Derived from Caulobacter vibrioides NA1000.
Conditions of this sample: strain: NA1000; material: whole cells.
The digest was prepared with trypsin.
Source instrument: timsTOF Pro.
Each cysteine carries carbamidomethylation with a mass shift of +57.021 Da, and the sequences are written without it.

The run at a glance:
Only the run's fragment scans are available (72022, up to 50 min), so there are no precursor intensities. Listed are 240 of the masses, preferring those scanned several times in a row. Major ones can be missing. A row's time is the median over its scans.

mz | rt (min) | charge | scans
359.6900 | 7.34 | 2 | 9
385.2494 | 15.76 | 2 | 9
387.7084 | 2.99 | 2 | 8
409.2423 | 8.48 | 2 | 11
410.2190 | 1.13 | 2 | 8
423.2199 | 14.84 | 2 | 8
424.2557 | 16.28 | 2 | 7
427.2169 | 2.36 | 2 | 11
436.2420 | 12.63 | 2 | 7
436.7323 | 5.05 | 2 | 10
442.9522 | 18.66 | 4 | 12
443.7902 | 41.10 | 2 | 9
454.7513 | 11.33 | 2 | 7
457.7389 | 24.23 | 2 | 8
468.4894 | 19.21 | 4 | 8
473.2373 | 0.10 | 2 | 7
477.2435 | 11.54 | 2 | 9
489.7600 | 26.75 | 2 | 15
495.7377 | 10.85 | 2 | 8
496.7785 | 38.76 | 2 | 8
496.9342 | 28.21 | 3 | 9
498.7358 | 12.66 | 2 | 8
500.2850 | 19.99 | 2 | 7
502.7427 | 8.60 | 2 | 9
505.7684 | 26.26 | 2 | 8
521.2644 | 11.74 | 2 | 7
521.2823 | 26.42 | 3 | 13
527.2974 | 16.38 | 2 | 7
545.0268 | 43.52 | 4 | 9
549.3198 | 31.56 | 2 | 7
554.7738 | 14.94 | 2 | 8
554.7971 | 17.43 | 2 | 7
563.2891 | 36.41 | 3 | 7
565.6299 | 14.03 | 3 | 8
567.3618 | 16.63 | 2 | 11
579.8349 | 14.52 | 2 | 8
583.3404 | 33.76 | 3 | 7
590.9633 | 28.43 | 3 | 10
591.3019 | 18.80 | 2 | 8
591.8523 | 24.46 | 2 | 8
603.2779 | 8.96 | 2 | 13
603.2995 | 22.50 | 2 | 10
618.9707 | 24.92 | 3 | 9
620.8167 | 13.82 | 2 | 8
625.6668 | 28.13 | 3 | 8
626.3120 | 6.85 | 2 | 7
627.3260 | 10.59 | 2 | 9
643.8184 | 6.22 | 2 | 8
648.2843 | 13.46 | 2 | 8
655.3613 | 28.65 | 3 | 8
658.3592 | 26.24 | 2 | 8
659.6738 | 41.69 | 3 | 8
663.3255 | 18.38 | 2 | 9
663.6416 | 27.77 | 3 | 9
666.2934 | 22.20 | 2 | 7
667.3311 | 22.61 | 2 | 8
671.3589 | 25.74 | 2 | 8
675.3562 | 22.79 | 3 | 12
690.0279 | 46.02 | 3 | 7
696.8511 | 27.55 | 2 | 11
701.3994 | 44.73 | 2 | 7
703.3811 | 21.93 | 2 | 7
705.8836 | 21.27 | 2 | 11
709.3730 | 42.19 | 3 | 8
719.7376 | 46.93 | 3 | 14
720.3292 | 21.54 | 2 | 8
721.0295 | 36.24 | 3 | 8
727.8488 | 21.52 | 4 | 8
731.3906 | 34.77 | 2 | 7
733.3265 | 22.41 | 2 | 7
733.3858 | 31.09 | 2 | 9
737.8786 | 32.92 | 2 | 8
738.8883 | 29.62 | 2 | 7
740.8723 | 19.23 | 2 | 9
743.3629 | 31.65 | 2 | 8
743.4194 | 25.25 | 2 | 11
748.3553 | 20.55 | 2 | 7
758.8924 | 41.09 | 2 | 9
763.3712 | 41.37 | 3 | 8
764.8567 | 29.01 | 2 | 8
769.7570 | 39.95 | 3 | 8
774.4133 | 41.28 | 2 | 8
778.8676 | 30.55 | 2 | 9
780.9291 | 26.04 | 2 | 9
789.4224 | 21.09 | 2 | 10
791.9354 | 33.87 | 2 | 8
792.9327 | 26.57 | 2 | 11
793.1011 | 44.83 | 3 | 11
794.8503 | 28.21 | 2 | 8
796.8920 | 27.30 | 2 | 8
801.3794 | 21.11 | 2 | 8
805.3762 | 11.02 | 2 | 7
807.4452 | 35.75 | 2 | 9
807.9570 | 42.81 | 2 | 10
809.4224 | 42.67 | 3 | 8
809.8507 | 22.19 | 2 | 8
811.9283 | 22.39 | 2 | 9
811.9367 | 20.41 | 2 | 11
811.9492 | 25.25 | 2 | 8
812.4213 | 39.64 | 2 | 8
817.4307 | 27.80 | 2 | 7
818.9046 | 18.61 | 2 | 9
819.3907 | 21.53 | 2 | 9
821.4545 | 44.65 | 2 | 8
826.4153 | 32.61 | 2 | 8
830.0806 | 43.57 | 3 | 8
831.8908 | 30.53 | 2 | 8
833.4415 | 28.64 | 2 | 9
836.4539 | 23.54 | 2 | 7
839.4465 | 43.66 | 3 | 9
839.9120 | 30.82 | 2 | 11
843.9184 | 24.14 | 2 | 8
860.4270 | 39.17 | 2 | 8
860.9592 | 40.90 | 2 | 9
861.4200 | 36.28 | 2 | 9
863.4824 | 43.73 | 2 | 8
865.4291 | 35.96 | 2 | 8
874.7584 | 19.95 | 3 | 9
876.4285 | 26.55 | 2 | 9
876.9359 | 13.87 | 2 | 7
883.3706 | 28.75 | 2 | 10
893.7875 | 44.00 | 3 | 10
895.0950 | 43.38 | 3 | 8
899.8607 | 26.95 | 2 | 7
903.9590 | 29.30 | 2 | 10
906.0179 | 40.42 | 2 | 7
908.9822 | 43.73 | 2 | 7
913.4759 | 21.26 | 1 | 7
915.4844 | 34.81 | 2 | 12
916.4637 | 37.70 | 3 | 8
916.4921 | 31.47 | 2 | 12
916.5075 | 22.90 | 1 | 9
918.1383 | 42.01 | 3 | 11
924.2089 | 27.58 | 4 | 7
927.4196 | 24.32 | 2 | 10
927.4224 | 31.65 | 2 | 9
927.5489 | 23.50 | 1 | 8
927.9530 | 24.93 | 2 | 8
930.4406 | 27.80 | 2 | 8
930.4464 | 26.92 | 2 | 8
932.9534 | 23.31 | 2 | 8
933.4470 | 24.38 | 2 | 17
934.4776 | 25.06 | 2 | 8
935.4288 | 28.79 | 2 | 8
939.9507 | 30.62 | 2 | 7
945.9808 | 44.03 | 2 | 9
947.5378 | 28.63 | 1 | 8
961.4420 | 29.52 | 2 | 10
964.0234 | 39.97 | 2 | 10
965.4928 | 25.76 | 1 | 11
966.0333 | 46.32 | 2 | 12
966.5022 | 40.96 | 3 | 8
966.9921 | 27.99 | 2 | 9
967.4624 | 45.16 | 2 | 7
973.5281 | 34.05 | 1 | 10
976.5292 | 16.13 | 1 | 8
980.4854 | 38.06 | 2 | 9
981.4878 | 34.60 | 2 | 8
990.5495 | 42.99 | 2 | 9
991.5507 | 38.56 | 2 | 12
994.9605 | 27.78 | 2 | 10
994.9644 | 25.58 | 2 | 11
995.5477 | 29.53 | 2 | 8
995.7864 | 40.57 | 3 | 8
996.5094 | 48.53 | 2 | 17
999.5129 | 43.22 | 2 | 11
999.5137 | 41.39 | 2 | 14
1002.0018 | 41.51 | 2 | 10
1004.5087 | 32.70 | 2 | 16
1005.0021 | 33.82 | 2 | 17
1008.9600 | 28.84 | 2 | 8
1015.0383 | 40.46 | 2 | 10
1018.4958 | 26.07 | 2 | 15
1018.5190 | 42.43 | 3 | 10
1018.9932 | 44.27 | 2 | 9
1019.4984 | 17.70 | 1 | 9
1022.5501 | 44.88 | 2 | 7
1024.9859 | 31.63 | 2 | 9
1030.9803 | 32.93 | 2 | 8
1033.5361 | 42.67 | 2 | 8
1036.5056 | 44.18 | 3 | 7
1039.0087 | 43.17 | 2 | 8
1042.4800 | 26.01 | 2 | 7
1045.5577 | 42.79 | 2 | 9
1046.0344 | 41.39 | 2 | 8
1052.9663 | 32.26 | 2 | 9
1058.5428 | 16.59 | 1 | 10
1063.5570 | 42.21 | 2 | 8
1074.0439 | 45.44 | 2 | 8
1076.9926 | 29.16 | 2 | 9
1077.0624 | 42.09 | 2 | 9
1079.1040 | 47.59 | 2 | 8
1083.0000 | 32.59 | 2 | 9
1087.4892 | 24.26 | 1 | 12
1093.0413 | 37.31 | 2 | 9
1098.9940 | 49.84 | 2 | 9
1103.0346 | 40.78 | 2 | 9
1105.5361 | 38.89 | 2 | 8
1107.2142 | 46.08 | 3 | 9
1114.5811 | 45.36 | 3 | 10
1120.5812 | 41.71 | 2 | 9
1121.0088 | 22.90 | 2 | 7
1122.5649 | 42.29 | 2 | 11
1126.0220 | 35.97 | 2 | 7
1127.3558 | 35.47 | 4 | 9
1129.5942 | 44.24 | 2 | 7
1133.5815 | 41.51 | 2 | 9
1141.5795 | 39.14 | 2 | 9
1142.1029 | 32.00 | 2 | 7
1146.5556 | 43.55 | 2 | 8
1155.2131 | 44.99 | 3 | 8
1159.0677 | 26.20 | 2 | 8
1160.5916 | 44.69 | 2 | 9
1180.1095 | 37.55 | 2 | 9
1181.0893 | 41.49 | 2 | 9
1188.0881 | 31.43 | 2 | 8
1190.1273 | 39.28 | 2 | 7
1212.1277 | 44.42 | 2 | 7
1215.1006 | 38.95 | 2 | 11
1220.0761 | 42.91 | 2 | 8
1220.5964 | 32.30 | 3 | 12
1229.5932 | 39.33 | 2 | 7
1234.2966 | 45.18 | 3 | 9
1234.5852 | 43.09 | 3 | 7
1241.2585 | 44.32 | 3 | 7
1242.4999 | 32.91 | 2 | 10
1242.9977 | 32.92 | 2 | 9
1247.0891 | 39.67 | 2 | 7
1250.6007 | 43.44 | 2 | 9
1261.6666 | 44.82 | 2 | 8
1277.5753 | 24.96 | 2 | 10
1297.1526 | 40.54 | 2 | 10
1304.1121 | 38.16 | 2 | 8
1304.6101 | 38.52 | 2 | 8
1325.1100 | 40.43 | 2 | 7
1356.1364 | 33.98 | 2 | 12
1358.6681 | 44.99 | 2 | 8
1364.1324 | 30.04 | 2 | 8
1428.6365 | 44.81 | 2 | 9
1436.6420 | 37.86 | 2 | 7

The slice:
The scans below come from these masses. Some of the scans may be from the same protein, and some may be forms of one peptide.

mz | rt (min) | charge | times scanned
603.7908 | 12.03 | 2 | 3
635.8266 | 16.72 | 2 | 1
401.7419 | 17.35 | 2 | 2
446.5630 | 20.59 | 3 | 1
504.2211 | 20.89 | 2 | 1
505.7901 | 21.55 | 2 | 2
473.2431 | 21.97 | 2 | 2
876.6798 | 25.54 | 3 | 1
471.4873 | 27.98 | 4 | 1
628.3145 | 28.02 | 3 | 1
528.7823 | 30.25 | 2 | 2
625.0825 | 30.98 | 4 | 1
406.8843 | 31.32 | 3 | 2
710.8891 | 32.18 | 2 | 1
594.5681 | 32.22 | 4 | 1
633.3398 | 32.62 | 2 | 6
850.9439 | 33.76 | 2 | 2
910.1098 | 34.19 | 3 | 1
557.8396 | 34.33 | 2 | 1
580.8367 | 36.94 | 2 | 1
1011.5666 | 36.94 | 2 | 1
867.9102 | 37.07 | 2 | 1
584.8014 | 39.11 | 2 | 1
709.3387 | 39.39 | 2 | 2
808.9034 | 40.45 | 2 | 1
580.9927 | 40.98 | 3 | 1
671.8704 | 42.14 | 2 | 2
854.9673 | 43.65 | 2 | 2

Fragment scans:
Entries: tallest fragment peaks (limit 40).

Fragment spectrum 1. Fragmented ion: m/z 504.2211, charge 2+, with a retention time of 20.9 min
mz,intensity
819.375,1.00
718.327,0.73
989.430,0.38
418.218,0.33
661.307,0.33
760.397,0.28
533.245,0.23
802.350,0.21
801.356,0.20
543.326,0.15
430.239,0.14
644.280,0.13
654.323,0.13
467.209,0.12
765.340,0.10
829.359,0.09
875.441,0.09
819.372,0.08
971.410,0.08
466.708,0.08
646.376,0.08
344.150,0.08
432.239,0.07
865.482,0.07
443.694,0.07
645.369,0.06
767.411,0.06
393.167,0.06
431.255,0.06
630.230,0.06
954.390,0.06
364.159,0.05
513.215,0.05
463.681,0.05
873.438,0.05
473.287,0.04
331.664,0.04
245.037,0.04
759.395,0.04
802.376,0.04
Ions assigned: 418.22 = y3, 533.25 = y4, 661.31 = y5, 718.33 = y6, 819.38 = y7, 644.28 = y5-NH3, 801.36 = y7-H2O, 802.35 = y7-NH3, 466.71 = y8-H2O^2
Plausible peptides:
- GMTGQDGWR (confidence 0.99)
Protein: Aminopeptidase N (CCNA_02281, A0A0H3C9F4)
Probably co-isolated: MNDTIPSAR, 2+, precursor 502.74. Ions: 430.24 = y4, 543.33 = y5, 759.40 = y7, 873.44 = y8

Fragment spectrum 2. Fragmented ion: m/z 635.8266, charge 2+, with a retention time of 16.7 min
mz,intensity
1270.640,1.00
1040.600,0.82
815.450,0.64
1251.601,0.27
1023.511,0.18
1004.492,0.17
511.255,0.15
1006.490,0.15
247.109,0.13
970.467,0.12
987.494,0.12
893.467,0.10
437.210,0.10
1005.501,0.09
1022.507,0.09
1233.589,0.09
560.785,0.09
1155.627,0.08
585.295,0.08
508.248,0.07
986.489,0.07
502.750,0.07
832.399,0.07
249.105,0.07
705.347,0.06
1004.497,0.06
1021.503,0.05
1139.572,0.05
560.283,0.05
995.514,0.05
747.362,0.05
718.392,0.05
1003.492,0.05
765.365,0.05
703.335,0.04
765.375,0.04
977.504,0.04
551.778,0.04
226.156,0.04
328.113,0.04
Ions assigned: 718.39 = y6, 815.45 = y7, 1040.60 = y9, 1155.63 = y10, 328.11 = b3
Plausible peptides:
- DDPKPGNFKPR (confidence 0.99)
Protein: Aminopeptidase N (CCNA_02281, A0A0H3C9F4)

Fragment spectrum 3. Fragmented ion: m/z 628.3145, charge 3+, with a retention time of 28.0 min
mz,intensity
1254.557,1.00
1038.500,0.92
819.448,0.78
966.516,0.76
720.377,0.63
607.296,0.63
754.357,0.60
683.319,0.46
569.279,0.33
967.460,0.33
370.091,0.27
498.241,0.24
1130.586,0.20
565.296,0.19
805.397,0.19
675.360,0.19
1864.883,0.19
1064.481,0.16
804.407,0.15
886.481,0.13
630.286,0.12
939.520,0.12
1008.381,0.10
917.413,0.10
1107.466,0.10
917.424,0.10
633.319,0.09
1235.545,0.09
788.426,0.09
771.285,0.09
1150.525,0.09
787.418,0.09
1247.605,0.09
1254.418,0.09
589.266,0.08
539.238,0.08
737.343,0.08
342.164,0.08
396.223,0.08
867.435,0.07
Ions assigned: 498.24 = y4, 569.28 = y5, 683.32 = y6, 342.16 = y6^2, 754.36 = y7, 917.42 = y8, 1064.48 = y9, 607.30 = b5, 720.38 = b6, 819.45 = b7, 966.52 = b8, 565.30 = b9^2, 737.34 = y7-NH3
Plausible peptides:
- THRPDIVFYANADAHR (confidence 0.65)
- THRPDLVFYANADAHR (confidence 0.30)
Leucine and isoleucine cannot be told apart here.
Protein: Lysophospholipid acyltransferase (CCNA_03647, A0A0H3CCR3)

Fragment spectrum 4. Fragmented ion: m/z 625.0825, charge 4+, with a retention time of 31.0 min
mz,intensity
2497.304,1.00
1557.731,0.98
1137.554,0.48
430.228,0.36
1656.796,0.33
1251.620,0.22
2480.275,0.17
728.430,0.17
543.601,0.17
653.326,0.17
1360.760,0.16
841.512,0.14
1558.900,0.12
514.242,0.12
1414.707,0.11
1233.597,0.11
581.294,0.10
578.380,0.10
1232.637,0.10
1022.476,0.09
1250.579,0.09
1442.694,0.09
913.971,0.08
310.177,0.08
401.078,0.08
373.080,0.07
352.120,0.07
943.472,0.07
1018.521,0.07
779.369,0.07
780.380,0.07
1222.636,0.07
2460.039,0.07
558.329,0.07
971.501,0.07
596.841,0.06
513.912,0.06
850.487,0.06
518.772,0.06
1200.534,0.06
Ions assigned: 430.23 = y4, 558.33 = y5, 728.43 = y7, 841.51 = y8, 596.84 = y11^2, 1360.76 = y13, 578.38 = b5, 1137.55 = b10, 653.33 = b12^2, 1442.69 = b13, 1557.73 = b14, 779.37 = b14^2, 1656.80 = b15, 1414.71 = a13, 2497.30 = prec
Plausible peptides:
- VRPPKEGEEDPAHDVLGLKPGEK (confidence 0.80)
- IRPPKEGEDDPAHDVLGLKPGEK (confidence 0.10)
Another sequence also explains some of the peaks.
Protein: DnaJ domain protein (CCNA_03105, A0A0H3CDY5), if the peptide is right

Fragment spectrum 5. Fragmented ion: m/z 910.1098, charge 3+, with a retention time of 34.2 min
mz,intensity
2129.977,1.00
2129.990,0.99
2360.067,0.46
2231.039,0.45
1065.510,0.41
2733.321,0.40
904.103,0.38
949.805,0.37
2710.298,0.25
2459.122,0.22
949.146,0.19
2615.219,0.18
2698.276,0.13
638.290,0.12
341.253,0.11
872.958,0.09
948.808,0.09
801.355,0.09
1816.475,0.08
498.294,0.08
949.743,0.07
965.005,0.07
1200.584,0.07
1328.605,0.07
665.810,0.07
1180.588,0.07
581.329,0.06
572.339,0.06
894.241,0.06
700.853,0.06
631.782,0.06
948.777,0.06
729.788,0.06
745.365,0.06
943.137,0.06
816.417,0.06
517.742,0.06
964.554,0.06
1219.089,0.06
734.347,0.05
Ions assigned: 638.29 = y5, 801.36 = y6, 1200.58 = y10, 1328.61 = y11, 2129.98 = y18, 1065.51 = y18^2, 2231.04 = y19, 2360.07 = y20, 2459.12 = y21, 2615.22 = y23, 498.29 = b5, 700.85 = b13^2, 581.33 = b6-H2O, 904.10 = prec-H2O^3
Plausible peptides:
- IGVVETPHLGMEHQTINAYGNEYR (confidence 0.90)
Protein: Aminopeptidase N (CCNA_02281, A0A0H3C9F4)

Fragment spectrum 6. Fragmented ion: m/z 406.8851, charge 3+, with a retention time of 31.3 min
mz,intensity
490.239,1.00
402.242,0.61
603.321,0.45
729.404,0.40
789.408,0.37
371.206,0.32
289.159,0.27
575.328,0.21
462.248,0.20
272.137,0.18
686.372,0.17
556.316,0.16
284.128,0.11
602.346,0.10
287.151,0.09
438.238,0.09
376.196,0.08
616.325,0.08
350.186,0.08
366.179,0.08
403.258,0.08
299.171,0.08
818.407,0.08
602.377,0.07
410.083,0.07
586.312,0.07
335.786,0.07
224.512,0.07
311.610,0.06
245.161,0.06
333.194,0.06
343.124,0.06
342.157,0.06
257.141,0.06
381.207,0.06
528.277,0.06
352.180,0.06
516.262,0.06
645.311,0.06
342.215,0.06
Ions assigned: 289.16 = y3, 402.24 = y4, 616.33 = y6, 729.40 = y7, 490.24 = b4, 603.32 = b5, 686.37 = b6, 272.14 = y3-NH3, 516.26 = y5-NH3, 287.15 = b2-NH3, 575.33 = a5
Plausible peptides:
- FRGELT(-h2o)MLGGR (confidence 0.85)
Protein: Single-stranded DNA-binding protein (ssb, Q9A894)

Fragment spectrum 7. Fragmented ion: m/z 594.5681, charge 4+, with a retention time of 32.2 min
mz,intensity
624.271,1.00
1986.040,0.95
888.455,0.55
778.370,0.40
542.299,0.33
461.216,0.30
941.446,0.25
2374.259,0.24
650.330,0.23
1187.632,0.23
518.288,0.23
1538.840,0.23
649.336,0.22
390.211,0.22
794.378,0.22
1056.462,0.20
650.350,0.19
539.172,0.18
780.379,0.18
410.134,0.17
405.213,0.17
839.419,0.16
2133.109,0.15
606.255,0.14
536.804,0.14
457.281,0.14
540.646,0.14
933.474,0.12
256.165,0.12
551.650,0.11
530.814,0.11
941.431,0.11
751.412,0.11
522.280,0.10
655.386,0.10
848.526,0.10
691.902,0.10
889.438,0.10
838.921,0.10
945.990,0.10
Ions assigned: 461.22 = y4, 624.27 = y5, 794.38 = y7, 838.92 = y15^2, 888.46 = y16^2, 1986.04 = y18, 2133.11 = y19, 390.21 = b3, 457.28 = internal FPIV, 839.42 = y15^2 M+1
Plausible peptides:
- NKFPIVSGRPLKEDAVYNGDR (confidence 0.90)
Protein: Aminopeptidase N (CCNA_02281, A0A0H3C9F4)

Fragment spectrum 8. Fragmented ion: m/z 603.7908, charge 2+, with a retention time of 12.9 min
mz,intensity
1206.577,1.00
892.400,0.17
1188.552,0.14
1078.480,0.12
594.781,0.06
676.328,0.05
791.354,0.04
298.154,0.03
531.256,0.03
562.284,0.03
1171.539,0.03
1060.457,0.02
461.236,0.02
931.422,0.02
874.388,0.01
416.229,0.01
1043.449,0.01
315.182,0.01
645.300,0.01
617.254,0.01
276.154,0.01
Ions assigned: 276.15 = y2, 461.24 = y4, 562.28 = y5, 676.33 = y6, 791.35 = y7, 892.40 = y8, 1078.48 = y9, 315.18 = b2, 416.23 = b3, 531.26 = b4, 645.30 = b5, 931.42 = b8, 874.39 = y8-H2O, 298.15 = b2-NH3, 1043.45 = b9-NH3, 594.78 = prec-H2O^2, 1206.58 = prec
Plausible peptides:
- KWTDNTGQEK (confidence 0.99)
Protein: Single-stranded DNA-binding protein (ssb, Q9A894)

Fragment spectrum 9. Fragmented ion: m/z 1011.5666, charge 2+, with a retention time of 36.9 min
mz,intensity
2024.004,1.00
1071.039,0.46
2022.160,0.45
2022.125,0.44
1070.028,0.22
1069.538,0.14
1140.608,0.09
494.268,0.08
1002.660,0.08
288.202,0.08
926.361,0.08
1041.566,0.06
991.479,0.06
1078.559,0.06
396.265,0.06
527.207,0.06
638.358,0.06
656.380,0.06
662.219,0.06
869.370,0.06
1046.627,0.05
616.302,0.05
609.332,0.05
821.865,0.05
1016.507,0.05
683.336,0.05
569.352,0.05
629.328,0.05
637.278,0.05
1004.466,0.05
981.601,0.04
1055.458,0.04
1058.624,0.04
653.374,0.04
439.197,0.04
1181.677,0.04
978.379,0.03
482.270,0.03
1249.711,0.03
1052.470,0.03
Ions assigned: 288.20 = y2, 629.33 = y5, 1140.61 = y11, 656.38 = b7, 981.60 = b10, 683.34 = y6-NH3, 638.36 = b7-H2O, 653.37 = b14-NH3^2
Plausible peptides:
- AGSVNKVILVGNLGADPEIR (confidence 0.90)
Protein: Single-stranded DNA-binding protein (ssb, Q9A894)

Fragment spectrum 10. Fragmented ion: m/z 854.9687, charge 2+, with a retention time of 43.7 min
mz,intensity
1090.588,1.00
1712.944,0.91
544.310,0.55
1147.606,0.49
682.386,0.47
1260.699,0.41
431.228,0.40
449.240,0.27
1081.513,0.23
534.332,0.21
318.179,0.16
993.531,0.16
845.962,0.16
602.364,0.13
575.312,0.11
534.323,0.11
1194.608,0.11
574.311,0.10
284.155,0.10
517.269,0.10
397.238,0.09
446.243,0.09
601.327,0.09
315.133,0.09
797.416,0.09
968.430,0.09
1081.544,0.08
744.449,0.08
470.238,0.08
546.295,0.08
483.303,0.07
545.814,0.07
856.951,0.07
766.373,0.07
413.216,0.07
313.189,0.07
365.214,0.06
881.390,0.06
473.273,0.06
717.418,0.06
Ions assigned: 682.39 = y6, 797.42 = y7, 993.53 = y9, 1090.59 = y10, 1147.61 = y11, 574.31 = y11^2, 1260.70 = y12, 449.24 = b4, 431.23 = b4-H2O, 544.31 = b5-H2O, 601.33 = b6-H2O, 845.96 = prec-H2O^2
Plausible peptides:
- FSLTIGPPVDPEALPR (confidence 0.90)
Protein: Lysophospholipid acyltransferase (CCNA_03647, A0A0H3CCR3)
Probably co-isolated: FGLAAGLISDDEALYR, 2+, precursor 855.94. Ions: 318.18 = b3, 766.37 = y6, 968.43 = y8, 1081.51 = y9

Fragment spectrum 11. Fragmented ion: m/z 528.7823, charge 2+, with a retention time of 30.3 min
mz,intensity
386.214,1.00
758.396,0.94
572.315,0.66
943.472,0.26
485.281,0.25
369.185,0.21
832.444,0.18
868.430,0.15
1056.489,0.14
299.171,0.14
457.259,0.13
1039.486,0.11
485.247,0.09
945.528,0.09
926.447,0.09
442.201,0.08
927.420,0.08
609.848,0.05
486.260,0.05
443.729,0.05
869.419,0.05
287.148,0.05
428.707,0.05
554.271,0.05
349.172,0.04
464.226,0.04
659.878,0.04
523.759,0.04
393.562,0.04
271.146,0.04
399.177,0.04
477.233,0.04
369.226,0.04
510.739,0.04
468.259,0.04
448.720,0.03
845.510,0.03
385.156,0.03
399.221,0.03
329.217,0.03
Ions assigned: 386.21 = y4, 485.28 = y5, 572.32 = y6, 758.40 = y7, 443.73 = y8^2, 943.47 = y9, 299.17 = b3, 485.25 = b4, 369.19 = y4-NH3, 468.26 = y5-NH3, 869.42 = y8-NH3, 926.45 = y9-NH3, 554.27 = b5-H2O
Plausible peptides:
- LGQWSVPGGR (confidence 0.99)
Protein: ADP-ribose pyrophosphatase, nudix family (CCNA_03493, A0A0H3CCE5)

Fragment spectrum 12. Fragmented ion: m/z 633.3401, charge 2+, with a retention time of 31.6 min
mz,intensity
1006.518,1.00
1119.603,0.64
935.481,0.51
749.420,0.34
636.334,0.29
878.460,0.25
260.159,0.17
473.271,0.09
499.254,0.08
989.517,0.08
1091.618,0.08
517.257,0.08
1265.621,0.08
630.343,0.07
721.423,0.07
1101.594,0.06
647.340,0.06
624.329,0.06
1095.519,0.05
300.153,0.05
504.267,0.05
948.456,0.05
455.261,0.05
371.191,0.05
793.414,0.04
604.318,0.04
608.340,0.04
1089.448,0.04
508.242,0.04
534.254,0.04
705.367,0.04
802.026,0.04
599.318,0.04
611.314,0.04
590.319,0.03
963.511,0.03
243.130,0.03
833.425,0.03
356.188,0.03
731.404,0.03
Ions assigned: 260.16 = y2, 517.26 = y5, 630.34 = y6, 793.41 = y7, 473.27 = b5, 636.33 = b6, 749.42 = b7, 878.46 = b8, 935.48 = b9, 1006.52 = b10, 1119.60 = b11, 243.13 = y2-NH3, 371.19 = y4-NH3, 499.25 = y5-H2O, 356.19 = b4-H2O, 455.26 = b5-H2O, 731.40 = b7-H2O, 1101.59 = b11-H2O, 608.34 = a6, 721.42 = a7, 624.33 = prec-H2O^2, 300.15 = internal IEG
Plausible peptides:
- KGSTVYIEGALQ (confidence 0.99)
Protein: Single-stranded DNA-binding protein (ssb, Q9A894)

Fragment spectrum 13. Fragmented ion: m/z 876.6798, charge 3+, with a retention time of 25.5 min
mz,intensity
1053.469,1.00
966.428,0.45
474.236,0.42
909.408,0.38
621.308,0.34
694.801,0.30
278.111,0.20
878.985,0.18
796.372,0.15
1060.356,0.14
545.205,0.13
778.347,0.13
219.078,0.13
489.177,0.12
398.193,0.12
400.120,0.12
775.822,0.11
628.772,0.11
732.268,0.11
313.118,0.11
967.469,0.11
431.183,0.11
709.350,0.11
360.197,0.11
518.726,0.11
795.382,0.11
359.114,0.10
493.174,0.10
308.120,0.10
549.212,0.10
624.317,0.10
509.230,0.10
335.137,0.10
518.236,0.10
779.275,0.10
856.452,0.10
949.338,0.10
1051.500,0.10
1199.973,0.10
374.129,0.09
Ions assigned: 360.20 = y3, 474.24 = y5, 621.31 = y6, 795.38 = y8, 398.19 = y8^2, 909.41 = y10, 966.43 = y11, 1053.47 = y12, 775.82 = y17^2, 1199.97 = y27^2, 489.18 = b6, 949.34 = b12, 778.35 = y8-NH3, 518.24 = y12-H2O^2, 518.73 = y12-NH3^2, 628.77 = y14-NH3^2, 1060.36 = b13-H2O, 219.08 = internal MS, 278.11 = internal YGG, 335.14 = internal YGGG
Plausible peptides:
- GGDAGMSSGGGDEYGGGYSGGGSSFGGGQR (confidence 0.90)
Protein: Single-stranded DNA-binding protein (ssb, Q9A894)

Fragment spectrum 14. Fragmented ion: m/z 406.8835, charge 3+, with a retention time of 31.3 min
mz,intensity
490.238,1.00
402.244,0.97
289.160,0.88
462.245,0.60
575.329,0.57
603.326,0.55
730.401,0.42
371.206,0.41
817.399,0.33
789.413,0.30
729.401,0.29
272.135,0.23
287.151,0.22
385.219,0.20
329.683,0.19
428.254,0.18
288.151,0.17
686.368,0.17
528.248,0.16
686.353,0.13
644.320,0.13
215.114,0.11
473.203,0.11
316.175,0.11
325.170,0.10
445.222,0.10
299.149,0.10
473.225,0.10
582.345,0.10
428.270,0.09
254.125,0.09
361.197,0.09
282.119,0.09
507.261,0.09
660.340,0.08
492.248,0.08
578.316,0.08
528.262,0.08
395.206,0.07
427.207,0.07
The same precursor as scan 6 and at about the same time. Shared peaks include that scan's b4, b5, y3, y4 and y7.
Ions assigned: 289.16 = y3, 402.24 = y4, 729.40 = y7, 361.20 = b3, 490.24 = b4, 603.33 = b5, 686.35 = b6, 817.40 = b7, 215.11 = y2-NH3, 272.14 = y3-NH3, 385.22 = y4-NH3, 287.15 = b2-NH3, 462.25 = a4, 575.33 = a5
Plausible peptides:
- FRGELT(-h2o)MLGGR (confidence 0.85)
Protein: Single-stranded DNA-binding protein (ssb, Q9A894)

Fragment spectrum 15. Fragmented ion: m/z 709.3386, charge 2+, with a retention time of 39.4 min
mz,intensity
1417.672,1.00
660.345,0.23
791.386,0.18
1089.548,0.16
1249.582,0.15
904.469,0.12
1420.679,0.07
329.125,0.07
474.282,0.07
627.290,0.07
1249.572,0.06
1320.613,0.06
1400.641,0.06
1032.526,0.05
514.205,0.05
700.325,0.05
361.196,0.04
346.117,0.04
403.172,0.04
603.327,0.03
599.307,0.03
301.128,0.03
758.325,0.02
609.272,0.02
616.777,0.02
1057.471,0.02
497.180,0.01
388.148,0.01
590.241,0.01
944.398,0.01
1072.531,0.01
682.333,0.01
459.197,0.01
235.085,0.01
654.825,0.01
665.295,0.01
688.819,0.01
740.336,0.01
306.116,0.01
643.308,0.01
Ions assigned: no assignments
Plausible peptides: no reliable match

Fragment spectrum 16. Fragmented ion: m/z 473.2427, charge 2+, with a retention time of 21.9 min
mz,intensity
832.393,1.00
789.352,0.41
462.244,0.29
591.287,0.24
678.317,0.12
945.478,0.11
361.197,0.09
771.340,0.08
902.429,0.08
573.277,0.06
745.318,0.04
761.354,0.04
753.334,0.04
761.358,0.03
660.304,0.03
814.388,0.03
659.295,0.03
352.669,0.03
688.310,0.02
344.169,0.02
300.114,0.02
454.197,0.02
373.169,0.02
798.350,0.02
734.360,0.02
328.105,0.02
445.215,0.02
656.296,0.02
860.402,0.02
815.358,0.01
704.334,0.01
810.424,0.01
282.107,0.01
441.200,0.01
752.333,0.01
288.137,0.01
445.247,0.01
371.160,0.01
Ions assigned: 361.20 = y2, 462.24 = y3, 591.29 = y4, 678.32 = y5, 761.36 = y6, 832.39 = y7, 344.17 = y2-NH3, 445.22 = y3-NH3, 573.28 = y4-H2O, 660.30 = y5-H2O, 814.39 = y7-H2O, 815.36 = y7-NH3, 945.48 = prec
Plausible peptides:
- IAT(-h2o)SETWR (confidence 0.85)
Protein: Single-stranded DNA-binding protein (ssb, Q9A894)

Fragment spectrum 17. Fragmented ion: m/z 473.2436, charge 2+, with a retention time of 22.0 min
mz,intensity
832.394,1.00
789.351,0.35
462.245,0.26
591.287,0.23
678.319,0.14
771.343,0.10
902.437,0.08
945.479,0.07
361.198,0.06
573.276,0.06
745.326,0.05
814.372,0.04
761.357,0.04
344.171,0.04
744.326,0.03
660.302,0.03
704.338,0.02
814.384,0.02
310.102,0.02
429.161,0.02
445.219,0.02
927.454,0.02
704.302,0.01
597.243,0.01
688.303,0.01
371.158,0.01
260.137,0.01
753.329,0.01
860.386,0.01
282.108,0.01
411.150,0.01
Same precursor as scan 16 and at about the same time. Shared peaks include scan 16's y2, y3, y4, y5, y6 and y7.
Ions assigned: 361.20 = y2, 462.25 = y3, 591.29 = y4, 678.32 = y5, 761.36 = y6, 832.39 = y7, 344.17 = y2-NH3, 445.22 = y3-NH3, 573.28 = y4-H2O, 744.33 = y6-NH3, 814.38 = y7-H2O, 945.48 = prec, 371.16 = internal AT(-h2o)SE
Plausible peptides:
- IAT(-h2o)SETWR (confidence 0.90)
Protein: Single-stranded DNA-binding protein (ssb, Q9A894)

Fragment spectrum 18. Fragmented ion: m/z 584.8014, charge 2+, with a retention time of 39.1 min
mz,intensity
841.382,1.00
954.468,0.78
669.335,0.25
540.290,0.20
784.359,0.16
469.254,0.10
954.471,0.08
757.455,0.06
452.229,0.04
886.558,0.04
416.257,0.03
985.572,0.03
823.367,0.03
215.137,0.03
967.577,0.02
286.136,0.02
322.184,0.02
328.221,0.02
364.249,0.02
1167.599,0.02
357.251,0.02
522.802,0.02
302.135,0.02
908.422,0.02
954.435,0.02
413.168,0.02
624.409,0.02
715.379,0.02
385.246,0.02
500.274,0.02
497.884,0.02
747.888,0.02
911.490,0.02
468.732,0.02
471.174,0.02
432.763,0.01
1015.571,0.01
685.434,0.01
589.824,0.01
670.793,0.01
Ions assigned: 322.18 = y2, 469.25 = y3, 540.29 = y4, 669.34 = y5, 784.36 = y6, 841.38 = y7, 954.47 = y8, 215.14 = b2, 328.22 = b3, 385.25 = b4, 500.27 = b5, 452.23 = y3-NH3, 823.37 = y7-H2O, 468.73 = y8-H2O^2, 357.25 = a4, 286.14 = internal IGD
Plausible peptides:
- TLIGDEAFFR (confidence 0.99)
Protein: Aminopeptidase N (CCNA_02281, A0A0H3C9F4)

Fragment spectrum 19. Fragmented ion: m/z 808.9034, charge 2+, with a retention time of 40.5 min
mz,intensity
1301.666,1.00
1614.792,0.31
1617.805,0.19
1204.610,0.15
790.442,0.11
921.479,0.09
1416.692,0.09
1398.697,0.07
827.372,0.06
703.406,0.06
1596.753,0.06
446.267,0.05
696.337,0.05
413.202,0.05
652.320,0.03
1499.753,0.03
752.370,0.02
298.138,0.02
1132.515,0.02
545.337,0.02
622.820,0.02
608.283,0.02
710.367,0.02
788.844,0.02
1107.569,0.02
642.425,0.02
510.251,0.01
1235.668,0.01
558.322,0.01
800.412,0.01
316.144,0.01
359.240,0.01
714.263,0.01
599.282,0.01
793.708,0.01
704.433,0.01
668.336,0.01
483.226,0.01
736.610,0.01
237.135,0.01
Ions assigned: 359.24 = y3, 446.27 = y4, 545.34 = y5, 703.41 = y7, 790.44 = y8, 921.48 = y9, 1107.57 = y10, 1204.61 = y11, 1301.67 = y12, 1416.69 = y13, 752.37 = y14^2, 316.14 = b3, 413.20 = b4, 510.25 = b5, 696.34 = b6, 827.37 = b7, 1398.70 = y13-H2O, 298.14 = b3-H2O, 668.34 = a6
Plausible peptides:
- LSDPPWMSSAVSIAR (confidence 0.99)
Protein: Lysophospholipid acyltransferase (CCNA_03647, A0A0H3CCR3)

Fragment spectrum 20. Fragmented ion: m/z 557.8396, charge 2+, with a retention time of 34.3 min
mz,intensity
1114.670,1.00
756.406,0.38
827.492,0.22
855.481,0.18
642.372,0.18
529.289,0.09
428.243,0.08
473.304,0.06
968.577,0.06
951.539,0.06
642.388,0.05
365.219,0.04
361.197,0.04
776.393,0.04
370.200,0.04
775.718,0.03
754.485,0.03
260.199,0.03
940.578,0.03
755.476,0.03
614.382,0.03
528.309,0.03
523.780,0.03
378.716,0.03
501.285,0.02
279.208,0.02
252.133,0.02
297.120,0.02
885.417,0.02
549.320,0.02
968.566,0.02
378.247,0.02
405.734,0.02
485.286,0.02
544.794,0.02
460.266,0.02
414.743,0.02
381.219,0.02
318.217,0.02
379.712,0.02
Ions assigned: 260.20 = y2, 473.30 = y4, 754.49 = y7, 361.20 = b3, 529.29 = b5, 642.37 = b6, 756.41 = b7, 378.72 = b7^2, 855.48 = b8, 428.24 = b8^2, 968.57 = b9, 370.20 = b7-NH3^2, 951.54 = b9-NH3, 827.49 = a8, 549.32 = prec-NH3^2, 1114.67 = prec
Plausible peptides:
- GRFPAINVLK (confidence 0.99)
Protein: Flagellum-specific ATP synthase (fliI, B8H363)

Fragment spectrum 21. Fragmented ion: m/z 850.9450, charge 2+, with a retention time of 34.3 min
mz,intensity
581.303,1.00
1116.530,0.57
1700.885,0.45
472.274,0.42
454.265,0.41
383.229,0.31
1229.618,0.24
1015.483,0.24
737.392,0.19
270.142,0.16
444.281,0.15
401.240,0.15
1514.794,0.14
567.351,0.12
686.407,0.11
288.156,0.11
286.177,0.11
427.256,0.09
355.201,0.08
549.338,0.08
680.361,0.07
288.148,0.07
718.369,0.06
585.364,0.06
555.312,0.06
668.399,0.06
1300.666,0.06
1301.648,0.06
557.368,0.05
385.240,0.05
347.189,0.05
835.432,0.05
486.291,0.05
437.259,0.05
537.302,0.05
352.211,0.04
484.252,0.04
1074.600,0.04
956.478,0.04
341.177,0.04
Ions assigned: 347.19 = y3, 484.25 = y4, 581.30 = y5, 680.36 = y6, 737.39 = y7, 1015.48 = y9, 1116.53 = y10, 1229.62 = y11, 1300.67 = y12, 1514.79 = y14, 288.16 = b3, 401.24 = b4, 472.27 = b5, 585.36 = b6, 686.41 = b7, 270.14 = b3-H2O, 383.23 = b4-H2O, 454.27 = b5-H2O, 567.35 = b6-H2O, 668.40 = b7-H2O, 444.28 = a5, 557.37 = a6, 1700.89 = prec, 286.18 = internal TLA
Plausible peptides:
- SVTLAITYDGVPHEAK (confidence 0.99)
Protein: Aminopeptidase N (CCNA_02281, A0A0H3C9F4)

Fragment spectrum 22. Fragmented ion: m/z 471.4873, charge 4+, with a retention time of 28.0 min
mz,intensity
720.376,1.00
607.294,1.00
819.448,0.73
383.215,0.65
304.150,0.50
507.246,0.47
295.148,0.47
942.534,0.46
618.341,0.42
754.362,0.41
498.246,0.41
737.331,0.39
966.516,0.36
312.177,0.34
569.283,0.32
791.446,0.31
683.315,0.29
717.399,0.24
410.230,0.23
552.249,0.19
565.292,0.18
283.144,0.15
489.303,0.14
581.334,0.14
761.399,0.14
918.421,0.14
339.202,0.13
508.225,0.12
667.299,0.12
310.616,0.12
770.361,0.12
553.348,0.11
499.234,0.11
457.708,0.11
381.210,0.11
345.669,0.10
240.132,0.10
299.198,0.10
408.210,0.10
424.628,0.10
Ions assigned: 312.18 = y2, 383.22 = y3, 498.25 = y4, 569.28 = y5, 683.32 = y6, 754.36 = y7, 607.29 = b5, 304.15 = b5^2, 720.38 = b6, 819.45 = b7, 410.23 = b7^2, 966.52 = b8, 565.29 = b9^2, 295.15 = y2-NH3, 552.25 = y5-NH3, 737.33 = y7-NH3
Plausible peptides:
- THRPDIVFYANADAHR (confidence 0.65)
- THRPDLVFYANADAHR (confidence 0.30)
Leucine and isoleucine cannot be told apart here.
Protein: Lysophospholipid acyltransferase (CCNA_03647, A0A0H3CCR3)

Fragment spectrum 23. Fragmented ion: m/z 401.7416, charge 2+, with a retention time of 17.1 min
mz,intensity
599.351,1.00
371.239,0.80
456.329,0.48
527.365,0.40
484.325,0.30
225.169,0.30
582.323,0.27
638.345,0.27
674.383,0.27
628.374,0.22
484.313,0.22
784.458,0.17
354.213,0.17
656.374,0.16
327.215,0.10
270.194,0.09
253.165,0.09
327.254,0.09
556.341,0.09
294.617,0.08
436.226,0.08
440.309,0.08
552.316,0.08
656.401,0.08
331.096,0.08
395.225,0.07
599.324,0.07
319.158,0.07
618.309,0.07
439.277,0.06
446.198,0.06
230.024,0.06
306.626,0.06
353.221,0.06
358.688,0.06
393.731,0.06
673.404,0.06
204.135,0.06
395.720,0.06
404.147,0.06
Ions assigned: 204.14 = y2, 319.16 = y3, 270.19 = b2, 371.24 = b3, 484.33 = b4, 599.35 = b5, 656.37 = b6, 628.37 = y6-H2O, 253.17 = b2-NH3, 354.21 = b3-NH3, 582.32 = b5-NH3, 456.33 = a4
Plausible peptides:
- RLTIDGK (confidence 0.95)
Protein: Aminopeptidase N (CCNA_02281, A0A0H3C9F4)

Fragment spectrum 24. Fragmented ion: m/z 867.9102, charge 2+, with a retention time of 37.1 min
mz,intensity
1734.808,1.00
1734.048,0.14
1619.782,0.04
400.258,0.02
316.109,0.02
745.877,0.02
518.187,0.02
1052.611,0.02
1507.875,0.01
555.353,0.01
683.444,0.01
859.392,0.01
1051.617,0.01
Ions assigned: 745.88 = y12^2, 1619.78 = y13, 316.11 = b3, 518.19 = b5, 859.39 = b8, 1734.81 = prec
Plausible peptides:
- DEAMALVEWEETRR (confidence 0.90)
Protein: ADP-ribose pyrophosphatase, nudix family (CCNA_03493, A0A0H3CCE5)

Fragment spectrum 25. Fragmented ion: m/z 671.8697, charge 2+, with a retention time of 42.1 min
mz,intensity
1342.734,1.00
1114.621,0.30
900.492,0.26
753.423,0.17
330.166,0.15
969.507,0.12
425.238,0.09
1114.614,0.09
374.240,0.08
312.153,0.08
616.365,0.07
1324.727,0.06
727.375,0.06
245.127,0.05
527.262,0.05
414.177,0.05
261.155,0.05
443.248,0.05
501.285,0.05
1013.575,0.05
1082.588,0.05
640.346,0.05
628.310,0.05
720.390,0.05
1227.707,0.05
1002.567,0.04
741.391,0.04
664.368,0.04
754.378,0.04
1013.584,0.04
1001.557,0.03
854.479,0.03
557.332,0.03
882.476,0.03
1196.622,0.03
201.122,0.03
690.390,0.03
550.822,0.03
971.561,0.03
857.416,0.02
Ions assigned: 261.16 = y2, 374.24 = y3, 616.37 = y5, 753.42 = y6, 900.49 = y7, 1013.58 = y8, 1114.62 = y9, 1227.71 = y10, 330.17 = b3, 443.25 = b4, 727.38 = b6, 969.51 = b8, 1082.59 = b9, 1196.62 = b10, 882.48 = y7-H2O, 312.15 = b3-H2O, 425.24 = b4-H2O, 201.12 = a2, 1342.73 = prec, 414.18 = internal FHE, 527.26 = internal LFHE
Plausible peptides:
- DITLFHELLNK (confidence 0.99)
Protein: Lysophospholipid acyltransferase (CCNA_03647, A0A0H3CCR3)

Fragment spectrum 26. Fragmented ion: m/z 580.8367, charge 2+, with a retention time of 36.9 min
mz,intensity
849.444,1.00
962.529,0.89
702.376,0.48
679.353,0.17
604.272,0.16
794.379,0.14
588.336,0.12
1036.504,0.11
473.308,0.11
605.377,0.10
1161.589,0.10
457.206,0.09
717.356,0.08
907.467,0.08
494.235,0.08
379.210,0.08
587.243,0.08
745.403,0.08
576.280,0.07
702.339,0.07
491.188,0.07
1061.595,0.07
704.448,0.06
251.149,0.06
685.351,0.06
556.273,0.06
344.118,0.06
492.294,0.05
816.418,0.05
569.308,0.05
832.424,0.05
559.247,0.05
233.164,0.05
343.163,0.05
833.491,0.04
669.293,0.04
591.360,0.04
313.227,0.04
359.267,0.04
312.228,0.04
Ions assigned: 359.27 = y3, 473.31 = y4, 588.34 = y5, 702.38 = y6, 849.44 = y7, 962.53 = y8, 1061.60 = y9, 312.23 = b3, 685.35 = y6-NH3, 832.42 = y7-NH3, 343.16 = internal DNL, 344.12 = internal NDN, 457.21 = internal NDNL, 491.19 = internal FNDN
Plausible peptides:
- VVIFNDNLVK (confidence 0.99)
Protein: Single-stranded DNA-binding protein (ssb, Q9A894)
Probably co-isolated: LHGALLVELDGKDFGR, 3+, precursor 580.65. Ions: 251.15 = b2, 379.21 = b4, 492.29 = b5, 494.24 = y4, 605.38 = b6, 679.35 = y6, 704.45 = b7, 794.38 = y7, 833.49 = b8, 907.47 = y8, 1036.50 = y9

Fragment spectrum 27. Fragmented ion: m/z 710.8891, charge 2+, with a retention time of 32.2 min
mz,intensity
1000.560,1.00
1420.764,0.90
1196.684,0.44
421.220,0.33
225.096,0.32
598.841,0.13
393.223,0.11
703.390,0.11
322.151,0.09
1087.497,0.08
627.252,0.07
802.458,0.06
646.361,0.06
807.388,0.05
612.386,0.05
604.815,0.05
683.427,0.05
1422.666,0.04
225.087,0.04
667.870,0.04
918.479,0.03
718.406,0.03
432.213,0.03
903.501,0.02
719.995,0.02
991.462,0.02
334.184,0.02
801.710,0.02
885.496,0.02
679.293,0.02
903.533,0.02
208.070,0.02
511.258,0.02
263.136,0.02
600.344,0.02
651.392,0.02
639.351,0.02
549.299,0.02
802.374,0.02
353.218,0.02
Ions assigned: 646.36 = y5, 703.39 = y6, 802.46 = y7, 903.50 = y8, 1000.56 = y9, 1196.68 = y11, 598.84 = y11^2, 225.10 = b2, 322.15 = b3, 421.22 = b4, 393.22 = y7-NH3^2, 885.50 = y8-H2O, 1420.76 = prec, 334.18 = internal HPV
Plausible peptides:
- SHPVPTVGVVCLR (confidence 0.99)
Protein: ADP-ribose pyrophosphatase, nudix family (CCNA_03493, A0A0H3CCE5)

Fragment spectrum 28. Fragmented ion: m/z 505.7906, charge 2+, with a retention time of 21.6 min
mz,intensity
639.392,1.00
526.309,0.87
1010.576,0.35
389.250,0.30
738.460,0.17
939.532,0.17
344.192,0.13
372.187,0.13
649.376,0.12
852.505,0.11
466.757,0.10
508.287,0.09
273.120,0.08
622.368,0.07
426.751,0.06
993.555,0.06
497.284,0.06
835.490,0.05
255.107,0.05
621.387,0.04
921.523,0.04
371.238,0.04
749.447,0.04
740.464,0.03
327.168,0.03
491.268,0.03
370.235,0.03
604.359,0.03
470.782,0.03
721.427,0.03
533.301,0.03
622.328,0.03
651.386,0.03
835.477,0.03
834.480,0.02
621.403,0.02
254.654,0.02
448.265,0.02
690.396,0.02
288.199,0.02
Ions assigned: 288.20 = y2, 389.25 = y3, 526.31 = y4, 639.39 = y5, 738.46 = y6, 852.51 = y7, 426.75 = y7^2, 939.53 = y8, 273.12 = b3, 372.19 = b4, 622.33 = b6, 371.24 = y3-H2O, 254.65 = y4-H2O^2, 621.39 = y5-H2O, 622.37 = y5-NH3, 721.43 = y6-NH3, 835.48 = y7-NH3, 921.52 = y8-H2O, 255.11 = b3-H2O, 344.19 = a4, 1010.58 = prec
Plausible peptides:
- ASNVLHTLR (confidence 0.99)
Protein: Aminopeptidase N (CCNA_02281, A0A0H3C9F4)

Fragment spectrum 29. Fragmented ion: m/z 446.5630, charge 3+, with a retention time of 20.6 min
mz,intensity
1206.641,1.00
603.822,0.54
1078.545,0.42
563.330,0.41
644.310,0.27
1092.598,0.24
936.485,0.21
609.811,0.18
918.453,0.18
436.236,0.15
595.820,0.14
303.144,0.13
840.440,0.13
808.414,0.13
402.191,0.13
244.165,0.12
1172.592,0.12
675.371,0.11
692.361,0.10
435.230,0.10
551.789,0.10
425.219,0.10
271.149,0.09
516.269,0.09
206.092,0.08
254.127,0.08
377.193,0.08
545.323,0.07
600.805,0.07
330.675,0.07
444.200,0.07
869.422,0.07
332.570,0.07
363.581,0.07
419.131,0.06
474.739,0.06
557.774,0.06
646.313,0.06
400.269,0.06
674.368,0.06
Ions assigned: 244.17 = y2, 400.27 = y3, 563.33 = y4, 692.36 = y5, 936.49 = y7, 1092.60 = y8, 1206.64 = y9, 603.82 = y9^2, 402.19 = b3, 646.31 = b5, 545.32 = y4-H2O, 674.37 = y5-H2O, 271.15 = internal NR
Plausible peptides:
- MNRPFEYRPK (confidence 0.99)
Protein: DnaJ domain protein (CCNA_03105, A0A0H3CDY5)

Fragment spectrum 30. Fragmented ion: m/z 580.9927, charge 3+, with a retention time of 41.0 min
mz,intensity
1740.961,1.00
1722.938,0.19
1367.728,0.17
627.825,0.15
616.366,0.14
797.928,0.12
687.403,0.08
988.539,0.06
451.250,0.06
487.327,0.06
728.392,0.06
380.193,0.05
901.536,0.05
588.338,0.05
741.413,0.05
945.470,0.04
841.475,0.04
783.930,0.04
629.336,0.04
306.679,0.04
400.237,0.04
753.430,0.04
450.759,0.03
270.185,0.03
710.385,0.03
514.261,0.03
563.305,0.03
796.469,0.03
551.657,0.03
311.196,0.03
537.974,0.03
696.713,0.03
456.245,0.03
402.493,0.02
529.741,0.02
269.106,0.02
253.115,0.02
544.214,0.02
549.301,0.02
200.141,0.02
Against scan 25, the neutral mass is about 398.23 Da heavier. Recurring here: scan 25's y5 and y6. Moved by the same mass: that scan's b3 to 728.39 (b6 here), b4 to 841.48 (b7 here), b8 to 1367.73 (b11 here).
Ions assigned: 487.33 = y4, 616.37 = y5, 753.43 = y6, 537.97 = y13^3, 514.26 = b4, 728.39 = b6, 841.48 = b7, 988.54 = b8, 563.31 = b9^2, 627.83 = b10^2, 1367.73 = b11, 797.93 = b13^2, 549.30 = y9-NH3^2, 741.41 = y12-NH3^2, 710.39 = b6-H2O, 1740.96 = prec, 380.19 = internal HEL
Plausible peptides:
- ELRDITLFHELLNK (confidence 0.99)
Protein: Lysophospholipid acyltransferase (CCNA_03647, A0A0H3CCR3)

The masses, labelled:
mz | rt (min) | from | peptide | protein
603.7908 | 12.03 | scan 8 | KWTDNTGQEK | ssb
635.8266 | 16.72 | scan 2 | DDPKPGNFKPR | Aminopeptidase N (A0A0H3C9F4)
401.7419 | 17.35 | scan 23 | RLTIDGK | Aminopeptidase N (A0A0H3C9F4)
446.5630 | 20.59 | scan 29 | MNRPFEYRPK | DnaJ domain protein (A0A0H3CDY5)
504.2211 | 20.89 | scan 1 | GMTGQDGWR | Aminopeptidase N (A0A0H3C9F4)
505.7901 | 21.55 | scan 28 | ASNVLHTLR | Aminopeptidase N (A0A0H3C9F4)
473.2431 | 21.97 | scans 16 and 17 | IAT(-h2o)SETWR | ssb
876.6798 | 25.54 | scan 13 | GGDAGMSSGGGDEYGGGYSGGGSSFGGGQR | ssb
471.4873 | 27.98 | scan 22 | THRPDIVFYANADAHR (I or L uncertain) | Lysophospholipid acyltransferase (A0A0H3CCR3)
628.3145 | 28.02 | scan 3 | THRPDIVFYANADAHR (I or L uncertain) | Lysophospholipid acyltransferase (A0A0H3CCR3)
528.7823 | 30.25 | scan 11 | LGQWSVPGGR | ADP-ribose pyrophosphatase, nudix family (A0A0H3CCE5)
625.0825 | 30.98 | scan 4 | VRPPKEGEEDPAHDVLGLKPGEK (uncertain) | DnaJ domain protein (A0A0H3CDY5), if the peptide is right
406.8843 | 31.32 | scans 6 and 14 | FRGELT(-h2o)MLGGR | ssb
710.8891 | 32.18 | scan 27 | SHPVPTVGVVCLR | ADP-ribose pyrophosphatase, nudix family (A0A0H3CCE5)
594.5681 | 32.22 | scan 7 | NKFPIVSGRPLKEDAVYNGDR | Aminopeptidase N (A0A0H3C9F4)
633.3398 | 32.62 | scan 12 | KGSTVYIEGALQ | ssb
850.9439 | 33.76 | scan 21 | SVTLAITYDGVPHEAK | Aminopeptidase N (A0A0H3C9F4)
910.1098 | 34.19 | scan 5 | IGVVETPHLGMEHQTINAYGNEYR | Aminopeptidase N (A0A0H3C9F4)
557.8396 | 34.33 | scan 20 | GRFPAINVLK | fliI
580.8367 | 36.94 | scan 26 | VVIFNDNLVK | ssb
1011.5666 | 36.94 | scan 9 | AGSVNKVILVGNLGADPEIR | ssb
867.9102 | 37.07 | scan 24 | DEAMALVEWEETRR | ADP-ribose pyrophosphatase, nudix family (A0A0H3CCE5)
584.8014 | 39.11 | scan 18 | TLIGDEAFFR | Aminopeptidase N (A0A0H3C9F4)
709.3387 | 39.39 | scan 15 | not assigned | -
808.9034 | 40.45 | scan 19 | LSDPPWMSSAVSIAR | Lysophospholipid acyltransferase (A0A0H3CCR3)
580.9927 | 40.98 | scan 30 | ELRDITLFHELLNK | Lysophospholipid acyltransferase (A0A0H3CCR3)
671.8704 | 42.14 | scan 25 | DITLFHELLNK | Lysophospholipid acyltransferase (A0A0H3CCR3)
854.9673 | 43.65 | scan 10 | FSLTIGPPVDPEALPR | Lysophospholipid acyltransferase (A0A0H3CCR3)

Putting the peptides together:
- Scans 1, 2, 5, 7, 18, 21, 23 and 28: 8 peptides of Aminopeptidase N (CCNA_02281, A0A0H3C9F4). These scans cover residues 100-106, 133-148, 214-222, 300-323, 391-411, 421-439 and 449-459 of its 593 residues.
- Scans 3, 10, 19, 22, 25 and 30: 5 peptides of Lysophospholipid acyltransferase (CCNA_03647, A0A0H3CCR3). These scans cover residues 117-132, 190-204, 232-245 and 250-265 of its 291 residues.
- Scans 6, 8, 9, 12, 13, 14, 16, 17 and 26: 7 peptides of Single-stranded DNA-binding protein (ssb, Q9A894). These scans cover residues 2-21, 34-41, 57-66, 74-85, 88-97 and 107-147 of its 167 residues.
- Scans 11, 24 and 27: 3 peptides of ADP-ribose pyrophosphatase, nudix family (CCNA_03493, A0A0H3CCE5). These scans cover residues 2-14, 29-38 and 115-128 of its 143 residues.